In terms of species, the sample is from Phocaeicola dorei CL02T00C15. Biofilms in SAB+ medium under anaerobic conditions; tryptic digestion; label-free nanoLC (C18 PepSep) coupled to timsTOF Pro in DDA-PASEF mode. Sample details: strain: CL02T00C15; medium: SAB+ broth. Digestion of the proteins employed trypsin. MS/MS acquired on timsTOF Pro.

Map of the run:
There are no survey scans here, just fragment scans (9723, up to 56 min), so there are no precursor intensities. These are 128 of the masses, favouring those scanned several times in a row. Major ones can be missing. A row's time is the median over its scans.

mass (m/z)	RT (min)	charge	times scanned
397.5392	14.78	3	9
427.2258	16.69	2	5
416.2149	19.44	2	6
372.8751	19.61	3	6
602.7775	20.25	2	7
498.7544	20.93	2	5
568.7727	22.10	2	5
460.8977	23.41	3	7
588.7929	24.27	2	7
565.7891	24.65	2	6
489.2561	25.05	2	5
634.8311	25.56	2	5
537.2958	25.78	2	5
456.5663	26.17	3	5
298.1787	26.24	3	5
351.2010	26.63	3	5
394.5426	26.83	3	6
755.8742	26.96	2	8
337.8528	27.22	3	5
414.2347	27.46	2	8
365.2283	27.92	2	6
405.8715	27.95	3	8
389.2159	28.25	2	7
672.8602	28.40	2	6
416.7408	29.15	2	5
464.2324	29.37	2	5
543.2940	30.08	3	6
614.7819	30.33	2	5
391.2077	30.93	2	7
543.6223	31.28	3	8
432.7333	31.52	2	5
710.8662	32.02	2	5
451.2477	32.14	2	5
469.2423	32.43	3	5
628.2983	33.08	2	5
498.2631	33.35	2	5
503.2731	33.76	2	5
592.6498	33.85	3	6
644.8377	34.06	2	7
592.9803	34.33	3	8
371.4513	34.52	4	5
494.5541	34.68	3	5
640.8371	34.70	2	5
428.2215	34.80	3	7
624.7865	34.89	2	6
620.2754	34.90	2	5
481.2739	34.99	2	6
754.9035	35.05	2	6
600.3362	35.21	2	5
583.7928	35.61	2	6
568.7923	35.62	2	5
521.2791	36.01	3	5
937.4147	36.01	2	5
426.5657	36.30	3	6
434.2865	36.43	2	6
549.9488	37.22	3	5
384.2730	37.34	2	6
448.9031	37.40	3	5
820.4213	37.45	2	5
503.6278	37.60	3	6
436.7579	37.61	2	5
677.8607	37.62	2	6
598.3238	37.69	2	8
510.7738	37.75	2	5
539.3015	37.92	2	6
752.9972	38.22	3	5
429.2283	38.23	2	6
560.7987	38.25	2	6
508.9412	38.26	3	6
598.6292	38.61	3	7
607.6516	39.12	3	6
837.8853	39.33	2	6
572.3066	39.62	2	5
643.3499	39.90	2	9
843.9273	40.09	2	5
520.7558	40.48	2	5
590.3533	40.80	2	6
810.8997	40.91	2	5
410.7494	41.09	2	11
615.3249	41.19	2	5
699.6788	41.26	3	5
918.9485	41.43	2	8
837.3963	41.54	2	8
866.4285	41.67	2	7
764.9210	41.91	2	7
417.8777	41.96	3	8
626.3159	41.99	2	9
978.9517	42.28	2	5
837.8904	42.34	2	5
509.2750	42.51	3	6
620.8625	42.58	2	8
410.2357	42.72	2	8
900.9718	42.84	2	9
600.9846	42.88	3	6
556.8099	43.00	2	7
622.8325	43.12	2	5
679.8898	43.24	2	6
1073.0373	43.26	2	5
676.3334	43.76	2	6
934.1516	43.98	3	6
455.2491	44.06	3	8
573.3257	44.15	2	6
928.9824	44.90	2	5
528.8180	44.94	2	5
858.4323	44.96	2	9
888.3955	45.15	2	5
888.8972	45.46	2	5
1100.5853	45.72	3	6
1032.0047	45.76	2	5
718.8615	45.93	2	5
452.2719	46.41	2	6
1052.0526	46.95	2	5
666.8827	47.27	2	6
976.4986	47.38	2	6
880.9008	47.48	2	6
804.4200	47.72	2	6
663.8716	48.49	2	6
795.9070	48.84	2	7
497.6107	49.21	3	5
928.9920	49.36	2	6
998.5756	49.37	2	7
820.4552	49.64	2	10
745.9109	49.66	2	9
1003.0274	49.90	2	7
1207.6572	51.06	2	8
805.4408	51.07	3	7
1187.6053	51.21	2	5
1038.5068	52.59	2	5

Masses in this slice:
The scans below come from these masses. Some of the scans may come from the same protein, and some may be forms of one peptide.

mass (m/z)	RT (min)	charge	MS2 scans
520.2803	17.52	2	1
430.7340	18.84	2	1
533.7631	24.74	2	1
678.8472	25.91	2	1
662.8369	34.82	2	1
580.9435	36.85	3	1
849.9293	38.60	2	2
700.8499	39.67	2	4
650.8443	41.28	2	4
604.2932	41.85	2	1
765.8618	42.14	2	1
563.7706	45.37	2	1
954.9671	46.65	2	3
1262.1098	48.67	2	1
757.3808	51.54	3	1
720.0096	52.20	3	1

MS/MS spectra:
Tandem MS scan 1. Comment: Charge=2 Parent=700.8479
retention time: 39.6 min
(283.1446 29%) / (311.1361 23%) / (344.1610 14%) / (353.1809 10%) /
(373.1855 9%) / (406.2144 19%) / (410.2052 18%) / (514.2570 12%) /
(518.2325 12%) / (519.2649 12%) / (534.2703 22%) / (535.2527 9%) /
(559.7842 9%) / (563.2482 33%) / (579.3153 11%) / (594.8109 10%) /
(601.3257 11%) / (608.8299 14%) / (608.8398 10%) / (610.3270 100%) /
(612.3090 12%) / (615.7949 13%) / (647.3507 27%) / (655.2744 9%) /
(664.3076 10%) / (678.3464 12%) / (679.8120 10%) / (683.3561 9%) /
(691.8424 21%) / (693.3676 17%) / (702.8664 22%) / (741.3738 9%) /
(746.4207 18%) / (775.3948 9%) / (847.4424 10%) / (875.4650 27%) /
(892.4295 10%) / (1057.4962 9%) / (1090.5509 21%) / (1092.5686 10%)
Annotation: {"283.1446": "a2", "311.1361": "b2", "406.2144": "y3", "534.2703": "y4", "647.3507": "y5", "655.2744": "b5", "691.8424": "p-H2O^2", "746.4207": "y6", "875.4650": "y7", "1090.5509": "y9"}
Proposed sequence: FYSQEVLQQMK (99%)
Protein: Aspartate--tRNA ligase (aspS, A0A076ITE8)

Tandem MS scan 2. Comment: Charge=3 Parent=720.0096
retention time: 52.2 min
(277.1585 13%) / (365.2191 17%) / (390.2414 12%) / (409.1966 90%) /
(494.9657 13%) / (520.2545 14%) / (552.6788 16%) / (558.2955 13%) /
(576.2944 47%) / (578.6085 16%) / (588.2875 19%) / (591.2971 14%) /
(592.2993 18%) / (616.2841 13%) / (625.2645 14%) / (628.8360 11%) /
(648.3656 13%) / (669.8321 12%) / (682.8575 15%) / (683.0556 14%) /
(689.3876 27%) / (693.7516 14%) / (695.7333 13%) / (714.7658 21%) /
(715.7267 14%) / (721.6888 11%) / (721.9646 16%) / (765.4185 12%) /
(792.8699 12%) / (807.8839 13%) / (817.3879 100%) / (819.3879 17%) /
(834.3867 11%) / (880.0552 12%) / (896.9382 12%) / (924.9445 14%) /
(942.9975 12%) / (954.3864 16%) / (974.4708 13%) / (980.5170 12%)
Annotation: {"409.1966": "y7^2", "520.2545": "y4", "558.2955": "b5-H2O", "591.2971": "y5", "689.3876": "b6", "817.3879": "y7"}
Proposed sequence: LVFSEIYM[+15.9949]NDLPEAVMDR (90%)
Protein: PepSY domain-containing protein (E1J06_09385, A0AAX2R431)

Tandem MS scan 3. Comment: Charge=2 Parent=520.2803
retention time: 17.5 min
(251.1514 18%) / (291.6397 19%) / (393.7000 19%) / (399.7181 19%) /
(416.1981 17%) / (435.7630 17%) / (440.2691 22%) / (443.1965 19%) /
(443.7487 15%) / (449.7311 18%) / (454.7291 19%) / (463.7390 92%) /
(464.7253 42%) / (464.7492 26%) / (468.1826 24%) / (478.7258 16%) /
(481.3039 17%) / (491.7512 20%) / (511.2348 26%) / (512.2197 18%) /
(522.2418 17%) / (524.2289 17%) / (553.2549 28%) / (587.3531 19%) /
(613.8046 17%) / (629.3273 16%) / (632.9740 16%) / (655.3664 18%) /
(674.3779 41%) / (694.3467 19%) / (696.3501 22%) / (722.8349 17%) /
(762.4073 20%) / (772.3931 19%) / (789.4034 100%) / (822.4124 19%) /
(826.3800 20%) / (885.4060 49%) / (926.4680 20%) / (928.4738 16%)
Annotation: {"251.1514": "b2", "454.7291": "y8-H2O^2", "463.7390": "y8^2", "468.1826": "int HDSQ", "587.3531": "y5", "674.3779": "y6", "694.3467": "b6", "772.3931": "y7-NH3", "789.4034": "y7", "822.4124": "b7", "926.4680": "y8"}
Proposed sequence: IHDSQLQAK (99%)
Protein: Aspartate--tRNA ligase (aspS, A0A076ITE8)

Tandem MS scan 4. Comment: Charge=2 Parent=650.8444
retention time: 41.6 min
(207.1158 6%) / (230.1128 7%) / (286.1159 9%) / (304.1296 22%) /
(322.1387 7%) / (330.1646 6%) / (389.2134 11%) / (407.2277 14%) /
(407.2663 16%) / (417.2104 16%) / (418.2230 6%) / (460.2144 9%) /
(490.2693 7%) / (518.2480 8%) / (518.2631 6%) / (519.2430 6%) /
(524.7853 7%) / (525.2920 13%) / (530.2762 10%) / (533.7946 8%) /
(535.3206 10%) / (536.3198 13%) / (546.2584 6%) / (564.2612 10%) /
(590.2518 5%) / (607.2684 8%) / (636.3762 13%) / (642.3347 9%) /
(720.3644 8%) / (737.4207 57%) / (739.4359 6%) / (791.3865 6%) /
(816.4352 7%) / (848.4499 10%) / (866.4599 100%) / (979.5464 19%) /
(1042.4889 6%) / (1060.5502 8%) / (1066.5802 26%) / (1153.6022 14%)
Annotation: {"207.1158": "a2", "230.1128": "int TQ", "304.1296": "b3-H2O", "322.1387": "b3", "330.1646": "int SIE", "407.2663": "y3", "417.2104": "b4-H2O", "490.2693": "y8^2", "524.7853": "y9-H2O^2", "533.7946": "y9^2", "535.3206": "y4", "546.2584": "b5-H2O", "564.2612": "b5", "636.3762": "y5", "642.3347": "p-NH3^2", "737.4207": "y6", "848.4499": "y7-H2O", "866.4599": "y7", "979.5464": "y8", "1066.5802": "y9", "1153.6022": "y10"}
Proposed sequence: FSSIETTQFIK (99%)
Protein: Uncharacterized protein (QNN11_23250, A0AA95KTW9)

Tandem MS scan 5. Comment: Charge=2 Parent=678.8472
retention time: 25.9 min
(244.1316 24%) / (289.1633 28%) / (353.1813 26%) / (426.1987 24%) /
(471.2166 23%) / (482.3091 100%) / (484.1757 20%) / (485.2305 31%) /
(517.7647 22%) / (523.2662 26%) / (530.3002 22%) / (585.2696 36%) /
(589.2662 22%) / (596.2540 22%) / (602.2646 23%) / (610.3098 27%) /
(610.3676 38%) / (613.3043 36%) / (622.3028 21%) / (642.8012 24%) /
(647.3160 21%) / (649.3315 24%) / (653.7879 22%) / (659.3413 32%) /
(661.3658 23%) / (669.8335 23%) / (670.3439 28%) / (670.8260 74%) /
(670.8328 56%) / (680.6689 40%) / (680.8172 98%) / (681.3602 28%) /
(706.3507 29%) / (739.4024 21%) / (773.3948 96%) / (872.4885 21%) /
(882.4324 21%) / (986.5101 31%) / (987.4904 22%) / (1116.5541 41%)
Annotation: {"289.1633": "y2", "353.1813": "b3-H2O", "471.2166": "int QENV", "485.2305": "b4", "530.3002": "y4", "613.3043": "y10-H2O^2", "622.3028": "y10^2", "659.3413": "y5", "669.8335": "p-H2O^2", "670.3439": "p-NH3^2", "773.3948": "y6", "986.5101": "y8"}
Proposed sequence: IQENVNEQLNR (99%)
Protein: Anti-sigma factor (DWW04_12470, A0A412Z710)

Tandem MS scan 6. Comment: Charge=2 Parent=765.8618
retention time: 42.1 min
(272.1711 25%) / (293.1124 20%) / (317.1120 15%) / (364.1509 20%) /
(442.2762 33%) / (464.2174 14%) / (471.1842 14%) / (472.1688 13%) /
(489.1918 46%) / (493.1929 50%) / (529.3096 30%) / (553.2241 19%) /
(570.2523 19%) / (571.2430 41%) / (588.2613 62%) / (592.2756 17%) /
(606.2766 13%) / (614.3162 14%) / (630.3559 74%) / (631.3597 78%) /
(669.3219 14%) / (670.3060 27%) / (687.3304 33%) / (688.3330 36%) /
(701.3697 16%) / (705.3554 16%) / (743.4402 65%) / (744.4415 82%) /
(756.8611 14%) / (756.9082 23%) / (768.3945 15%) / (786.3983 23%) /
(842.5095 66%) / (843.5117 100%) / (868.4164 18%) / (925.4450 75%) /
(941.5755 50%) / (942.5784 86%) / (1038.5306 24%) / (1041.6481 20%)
Annotation: {"364.1509": "b3", "464.2174": "y4", "493.1929": "b4", "588.2613": "b5-H2O", "592.2756": "y5", "606.2766": "b5", "688.3330": "y6-NH3", "705.3554": "y6", "756.8611": "p-H2O^2", "868.4164": "y7", "925.4450": "y8", "1038.5306": "y9"}
Proposed sequence: AEYEIGYIQMEGK (99%)
Protein: TraQ conjugal transfer family protein (QNN11_07985, A0AA95HNC0)
Likely also present: TANSDVVVITSGIPR (2+), giving y2 272.1711, y4 442.2762, b5 489.1918, y5 529.3096, y6 630.3559, b7 687.3304, y7 743.4402, b8 786.3983, y8 842.5095, y9 941.5755

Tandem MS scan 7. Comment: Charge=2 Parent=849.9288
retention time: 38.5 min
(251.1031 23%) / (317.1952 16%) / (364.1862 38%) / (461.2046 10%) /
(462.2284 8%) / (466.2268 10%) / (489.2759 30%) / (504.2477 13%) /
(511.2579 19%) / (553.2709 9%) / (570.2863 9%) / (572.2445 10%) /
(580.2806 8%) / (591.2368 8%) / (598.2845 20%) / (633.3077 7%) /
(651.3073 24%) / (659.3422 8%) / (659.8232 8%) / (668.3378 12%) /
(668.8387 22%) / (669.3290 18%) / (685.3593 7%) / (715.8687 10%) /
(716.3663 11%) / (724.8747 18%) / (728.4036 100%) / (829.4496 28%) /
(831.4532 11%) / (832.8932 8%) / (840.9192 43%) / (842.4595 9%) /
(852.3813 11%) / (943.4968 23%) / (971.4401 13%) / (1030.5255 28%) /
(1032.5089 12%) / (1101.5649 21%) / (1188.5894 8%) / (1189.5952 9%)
Annotation: {"251.1031": "b2", "317.1952": "y3", "364.1862": "b3", "489.2759": "y5", "511.2579": "b4", "580.2806": "b5-H2O", "598.2845": "b5", "651.3073": "b6-H2O", "659.3422": "y14-H2O^2", "659.8232": "y14-NH3^2", "668.3378": "y14^2", "669.3290": "b6", "715.8687": "y15-H2O^2", "716.3663": "y15-NH3^2", "724.8747": "y15^2", "728.4036": "y8", "829.4496": "y9", "840.9192": "p-H2O^2", "852.3813": "b8-H2O", "943.4968": "y10", "971.4401": "b9", "1030.5255": "y11", "1101.5649": "y12", "1188.5894": "y13", "1189.5952": "y13+i"}
Proposed sequence: SYIFSASNTPAATAAAR (99%)
Protein: Aminotransferase class I/II-fold pyridoxal phosphate-dependent enzyme (QNN11_13345, A0AA95HLE8)

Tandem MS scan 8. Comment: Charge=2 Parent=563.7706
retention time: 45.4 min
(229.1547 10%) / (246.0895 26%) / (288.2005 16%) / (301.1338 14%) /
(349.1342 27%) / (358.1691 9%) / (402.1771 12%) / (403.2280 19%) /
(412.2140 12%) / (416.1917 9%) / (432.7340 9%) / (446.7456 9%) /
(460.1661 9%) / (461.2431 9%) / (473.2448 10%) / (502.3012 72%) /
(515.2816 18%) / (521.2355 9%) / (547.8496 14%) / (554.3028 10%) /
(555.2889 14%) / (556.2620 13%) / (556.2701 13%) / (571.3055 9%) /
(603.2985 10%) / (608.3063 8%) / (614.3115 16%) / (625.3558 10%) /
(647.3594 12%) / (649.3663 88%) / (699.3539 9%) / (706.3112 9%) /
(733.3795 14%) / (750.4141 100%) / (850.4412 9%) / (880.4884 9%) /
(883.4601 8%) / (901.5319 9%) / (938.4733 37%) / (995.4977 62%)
Annotation: {"246.0895": "b3", "288.2005": "y2", "403.2280": "y3", "460.1661": "b5-H2O", "502.3012": "y4", "649.3663": "y5", "706.3112": "b7-H2O", "733.3795": "y6-NH3", "750.4141": "y6", "938.4733": "y8", "995.4977": "y9"}
Proposed sequence: MGGMTFVDLR (99%)
Protein: Aspartate--tRNA ligase (aspS, A0A076ITE8)

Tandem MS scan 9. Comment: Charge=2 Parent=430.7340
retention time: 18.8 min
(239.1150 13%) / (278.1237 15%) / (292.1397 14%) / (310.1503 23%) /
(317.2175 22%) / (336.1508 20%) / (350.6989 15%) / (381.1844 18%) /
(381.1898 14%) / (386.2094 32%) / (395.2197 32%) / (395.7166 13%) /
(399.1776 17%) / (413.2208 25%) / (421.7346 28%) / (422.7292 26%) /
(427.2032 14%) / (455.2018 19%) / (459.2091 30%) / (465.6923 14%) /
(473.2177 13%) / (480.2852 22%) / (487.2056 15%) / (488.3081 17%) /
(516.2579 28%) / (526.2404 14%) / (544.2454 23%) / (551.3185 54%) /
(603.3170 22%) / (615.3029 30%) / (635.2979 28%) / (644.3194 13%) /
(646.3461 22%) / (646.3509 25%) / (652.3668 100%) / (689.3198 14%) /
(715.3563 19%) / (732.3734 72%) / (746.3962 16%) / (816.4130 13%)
Annotation: {"292.1397": "b3-H2O", "310.1503": "b3", "317.2175": "y3", "381.1898": "b4", "386.2094": "y7-H2O^2", "395.2197": "y7^2", "421.7346": "p-H2O^2", "473.2177": "int HTAY", "480.2852": "y4", "516.2579": "a5", "526.2404": "b5-H2O", "544.2454": "b5", "551.3185": "y5", "652.3668": "y6"}
Proposed sequence: AHTAYLGK (98%)
Protein: DUF1566 domain-containing protein (QNN11_21910, A0AA95HPQ4)

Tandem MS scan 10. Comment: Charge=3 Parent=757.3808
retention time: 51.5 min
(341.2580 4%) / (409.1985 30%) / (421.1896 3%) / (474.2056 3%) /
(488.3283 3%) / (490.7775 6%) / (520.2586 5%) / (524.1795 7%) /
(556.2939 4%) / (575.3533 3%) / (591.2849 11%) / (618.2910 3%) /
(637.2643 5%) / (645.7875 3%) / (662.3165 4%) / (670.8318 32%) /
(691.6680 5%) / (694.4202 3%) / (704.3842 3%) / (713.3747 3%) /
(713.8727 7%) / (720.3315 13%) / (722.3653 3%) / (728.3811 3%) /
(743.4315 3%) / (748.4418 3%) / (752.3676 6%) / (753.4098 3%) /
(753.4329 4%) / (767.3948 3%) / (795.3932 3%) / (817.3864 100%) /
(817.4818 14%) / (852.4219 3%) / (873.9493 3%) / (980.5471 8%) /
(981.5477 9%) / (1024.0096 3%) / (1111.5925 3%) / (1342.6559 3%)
Against scan 2, the neutral mass is about 112.11 Da heavier. Recurring here: that scan's y4, y5, y7 and y7^2.
Annotation: {"341.2580": "b3", "409.1985": "y7^2", "421.1896": "y3", "474.2056": "int MNDL", "488.3283": "b4", "490.7775": "b8^2", "520.2586": "y4", "524.1795": "int YMND", "556.2939": "b9^2", "575.3533": "b5", "591.2849": "y5", "645.7875": "y11^2", "662.3165": "b11-NH3^2", "670.8318": "b11^2", "704.3842": "b6", "720.3315": "y6", "767.3948": "b13-NH3^2", "817.3864": "y7", "817.4818": "b7", "980.5471": "b8", "981.5477": "b8+i", "1111.5925": "b9"}
Proposed sequence: KLVFSEIYMNDLPEAVMDR (99%)
Protein: PepSY domain-containing protein (E1J06_09385, A0AAX2R431)

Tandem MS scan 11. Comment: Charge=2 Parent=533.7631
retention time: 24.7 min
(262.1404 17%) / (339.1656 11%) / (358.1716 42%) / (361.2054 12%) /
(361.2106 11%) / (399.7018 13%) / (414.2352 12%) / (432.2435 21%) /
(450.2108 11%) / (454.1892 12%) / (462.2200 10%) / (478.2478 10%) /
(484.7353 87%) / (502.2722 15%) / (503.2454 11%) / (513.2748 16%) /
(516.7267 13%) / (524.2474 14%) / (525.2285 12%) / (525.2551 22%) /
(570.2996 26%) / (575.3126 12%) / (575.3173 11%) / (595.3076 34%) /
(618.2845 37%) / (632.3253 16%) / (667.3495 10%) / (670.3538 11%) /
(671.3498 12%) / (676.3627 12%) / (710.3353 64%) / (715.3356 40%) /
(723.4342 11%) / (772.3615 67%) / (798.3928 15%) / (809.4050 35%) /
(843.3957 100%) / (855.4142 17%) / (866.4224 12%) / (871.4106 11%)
Annotation: {"262.1404": "y2", "339.1656": "b3-H2O", "361.2106": "y3", "414.2352": "y4-H2O", "432.2435": "y4", "454.1892": "b4-H2O", "595.3076": "y5", "710.3353": "y6", "809.4050": "y7"}
Proposed sequence: EQVDYAVDK (90%)
Protein: Aminotransferase class I/II-fold pyridoxal phosphate-dependent enzyme (QNN11_13345, A0AA95HLE8)

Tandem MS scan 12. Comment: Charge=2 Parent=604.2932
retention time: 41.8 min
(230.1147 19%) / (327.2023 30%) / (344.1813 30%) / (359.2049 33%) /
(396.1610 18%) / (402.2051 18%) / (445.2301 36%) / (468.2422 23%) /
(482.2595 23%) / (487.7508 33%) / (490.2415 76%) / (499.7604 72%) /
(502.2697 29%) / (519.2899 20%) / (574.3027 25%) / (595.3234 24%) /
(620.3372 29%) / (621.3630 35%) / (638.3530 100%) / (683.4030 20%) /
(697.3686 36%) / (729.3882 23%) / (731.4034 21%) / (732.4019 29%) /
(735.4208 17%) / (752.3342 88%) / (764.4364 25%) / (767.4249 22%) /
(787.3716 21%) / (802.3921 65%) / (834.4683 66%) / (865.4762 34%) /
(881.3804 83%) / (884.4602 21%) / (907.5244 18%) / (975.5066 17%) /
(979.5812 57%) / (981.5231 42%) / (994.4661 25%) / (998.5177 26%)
Annotation: {"327.2023": "b3", "359.2049": "y3", "490.2415": "y4", "752.3342": "y6", "881.3804": "y7", "994.4661": "y8"}
Proposed sequence: VNIEFDMPSR (99%)
Protein: Large ribosomal subunit assembly factor BipA (typA, A0A5C6L2U7)

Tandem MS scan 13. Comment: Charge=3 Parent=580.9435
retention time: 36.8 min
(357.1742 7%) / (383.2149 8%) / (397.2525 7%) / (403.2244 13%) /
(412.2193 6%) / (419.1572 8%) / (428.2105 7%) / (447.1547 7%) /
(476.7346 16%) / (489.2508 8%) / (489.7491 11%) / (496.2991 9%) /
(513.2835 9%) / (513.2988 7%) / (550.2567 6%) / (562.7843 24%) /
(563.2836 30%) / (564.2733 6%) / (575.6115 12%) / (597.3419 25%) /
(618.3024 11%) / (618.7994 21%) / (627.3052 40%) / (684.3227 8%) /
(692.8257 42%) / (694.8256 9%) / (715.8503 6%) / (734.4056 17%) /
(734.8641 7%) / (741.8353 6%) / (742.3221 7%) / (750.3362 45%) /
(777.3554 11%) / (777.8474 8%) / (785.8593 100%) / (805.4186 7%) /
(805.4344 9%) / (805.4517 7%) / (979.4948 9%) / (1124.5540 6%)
Annotation: {"357.1742": "b4", "383.2149": "y3", "403.2244": "y7^2", "447.1547": "int ADME", "489.2508": "y9^2", "496.2991": "y4", "562.7843": "y10^2", "563.2836": "y10^2+i", "597.3419": "y5", "618.3024": "y11-H2O^2", "618.7994": "y11-NH3^2", "627.3052": "y11^2", "692.8257": "y12^2", "734.4056": "y6", "741.8353": "y13-NH3^2", "750.3362": "y13^2", "777.3554": "y14-NH3^2", "785.8593": "y14^2", "805.4344": "y7", "1124.5540": "y10"}
Proposed sequence: GIADMEFGDAHTLAHR (99%)
Protein: Uncharacterized protein (QNN11_23250, A0AA95KTW9)

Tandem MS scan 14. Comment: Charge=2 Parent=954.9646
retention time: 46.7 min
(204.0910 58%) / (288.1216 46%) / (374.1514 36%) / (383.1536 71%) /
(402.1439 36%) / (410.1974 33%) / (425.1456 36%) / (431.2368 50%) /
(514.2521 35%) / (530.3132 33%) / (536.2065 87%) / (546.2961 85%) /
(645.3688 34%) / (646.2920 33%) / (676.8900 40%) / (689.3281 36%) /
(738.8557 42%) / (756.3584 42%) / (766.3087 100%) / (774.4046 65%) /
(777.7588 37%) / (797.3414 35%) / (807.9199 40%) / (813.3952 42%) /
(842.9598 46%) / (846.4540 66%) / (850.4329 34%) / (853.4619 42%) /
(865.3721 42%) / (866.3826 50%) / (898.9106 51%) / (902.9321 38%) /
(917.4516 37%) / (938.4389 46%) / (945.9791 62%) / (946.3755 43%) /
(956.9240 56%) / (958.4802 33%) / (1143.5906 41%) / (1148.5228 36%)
Annotation: {"514.2521": "y11-NH3^2", "536.2065": "b5", "546.2961": "y6", "645.3688": "y7", "766.3087": "b7", "774.4046": "y8", "865.3721": "b8", "1143.5906": "y12"}
Proposed sequence: ADAYDMVVNGVEVGGGSIR (90%)
Protein: Aspartate--tRNA ligase (aspS, A0A076ITE8)

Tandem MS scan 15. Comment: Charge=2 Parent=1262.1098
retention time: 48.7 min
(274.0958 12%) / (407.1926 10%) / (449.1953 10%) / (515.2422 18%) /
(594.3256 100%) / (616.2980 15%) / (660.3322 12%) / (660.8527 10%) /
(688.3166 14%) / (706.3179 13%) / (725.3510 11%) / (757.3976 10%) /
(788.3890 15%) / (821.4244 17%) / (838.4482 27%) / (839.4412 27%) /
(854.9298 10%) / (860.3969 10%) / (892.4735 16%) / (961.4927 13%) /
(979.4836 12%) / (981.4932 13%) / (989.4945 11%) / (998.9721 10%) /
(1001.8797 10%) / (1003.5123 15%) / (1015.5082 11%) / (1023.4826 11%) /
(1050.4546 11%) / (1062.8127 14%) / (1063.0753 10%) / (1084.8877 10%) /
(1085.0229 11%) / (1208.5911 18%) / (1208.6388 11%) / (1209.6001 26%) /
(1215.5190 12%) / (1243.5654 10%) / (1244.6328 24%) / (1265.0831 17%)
Annotation: -
Proposed sequence: no peptide assigned

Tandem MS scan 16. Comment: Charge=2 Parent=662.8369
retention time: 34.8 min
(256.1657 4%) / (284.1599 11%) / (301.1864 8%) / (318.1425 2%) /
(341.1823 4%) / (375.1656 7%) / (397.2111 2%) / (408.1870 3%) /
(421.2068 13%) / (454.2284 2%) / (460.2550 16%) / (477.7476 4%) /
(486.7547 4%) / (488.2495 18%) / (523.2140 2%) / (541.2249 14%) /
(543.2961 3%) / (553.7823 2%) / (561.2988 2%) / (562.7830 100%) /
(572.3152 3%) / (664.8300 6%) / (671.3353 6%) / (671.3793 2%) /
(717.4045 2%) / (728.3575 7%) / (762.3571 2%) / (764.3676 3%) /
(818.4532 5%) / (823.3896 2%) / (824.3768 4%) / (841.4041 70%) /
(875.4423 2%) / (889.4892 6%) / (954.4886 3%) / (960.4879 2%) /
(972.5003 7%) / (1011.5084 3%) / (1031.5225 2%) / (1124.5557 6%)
Annotation: {"561.2988": "y5", "717.4045": "y6", "764.3676": "b7", "818.4532": "y7", "889.4892": "y8", "960.4879": "b9", "1031.5225": "b10"}
Proposed sequence: ASNYATRPVAQF (90%)
Protein: DUF1566 domain-containing protein (QNN11_21910, A0AA95HPQ4)

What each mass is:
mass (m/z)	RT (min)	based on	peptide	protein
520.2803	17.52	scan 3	IHDSQLQAK	aspS
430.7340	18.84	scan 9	AHTAYLGK	DUF1566 domain-containing protein (A0AA95HPQ4)
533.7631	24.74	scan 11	EQVDYAVDK	Aminotransferase class I/II-fold pyridoxal phosphate-dependent enzyme (A0AA95HLE8)
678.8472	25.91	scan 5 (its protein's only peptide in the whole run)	IQENVNEQLNR	Anti-sigma factor (A0A412Z710) (rests on one peptide)
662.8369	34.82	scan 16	ASNYATRPVAQF	DUF1566 domain-containing protein (A0AA95HPQ4)
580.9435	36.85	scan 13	GIADMEFGDAHTLAHR	Uncharacterized protein (A0AA95KTW9)
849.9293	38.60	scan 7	SYIFSASNTPAATAAAR	Aminotransferase class I/II-fold pyridoxal phosphate-dependent enzyme (A0AA95HLE8)
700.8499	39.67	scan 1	FYSQEVLQQMK	aspS
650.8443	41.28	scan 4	FSSIETTQFIK	Uncharacterized protein (A0AA95KTW9)
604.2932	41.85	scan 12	VNIEFDMPSR	typA
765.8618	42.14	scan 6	AEYEIGYIQMEGK	TraQ conjugal transfer family protein (A0AA95HNC0)
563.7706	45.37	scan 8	MGGMTFVDLR	aspS
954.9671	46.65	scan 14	ADAYDMVVNGVEVGGGSIR	aspS
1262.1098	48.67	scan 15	not assigned	-
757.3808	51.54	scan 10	KLVFSEIYMNDLPEAVMDR	PepSY domain-containing protein (A0AAX2R431)
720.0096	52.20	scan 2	LVFSEIYM[+15.9949]NDLPEAVMDR	PepSY domain-containing protein (A0AAX2R431)

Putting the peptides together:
- Scans 1, 3, 8 and 14: 4 peptides of Aspartate--tRNA ligase (aspS, A0A076ITE8). These scans cover residues 31-40, 367-377 and 469-496 of its 587 residues.
- Scans 2 and 10: 2 peptides of PepSY domain-containing protein (E1J06_09385, A0AAX2R431). These scans cover residues 39-57 of its 104 residues.
- Scans 4 and 13: 2 peptides of Uncharacterized protein (QNN11_23250, A0AA95KTW9). These scans cover residues 60-75 and 86-96 of its 141 residues.
- Scans 7 and 11: 2 peptides of Aminotransferase class I/II-fold pyridoxal phosphate-dependent enzyme (QNN11_13345, A0AA95HLE8). These scans cover residues 267-283 and 375-383 of its 395 residues.
- Scans 9 and 16: 2 peptides of DUF1566 domain-containing protein (QNN11_21910, A0AA95HPQ4). These scans cover residues 412-419 and 506-517 of its 517 residues.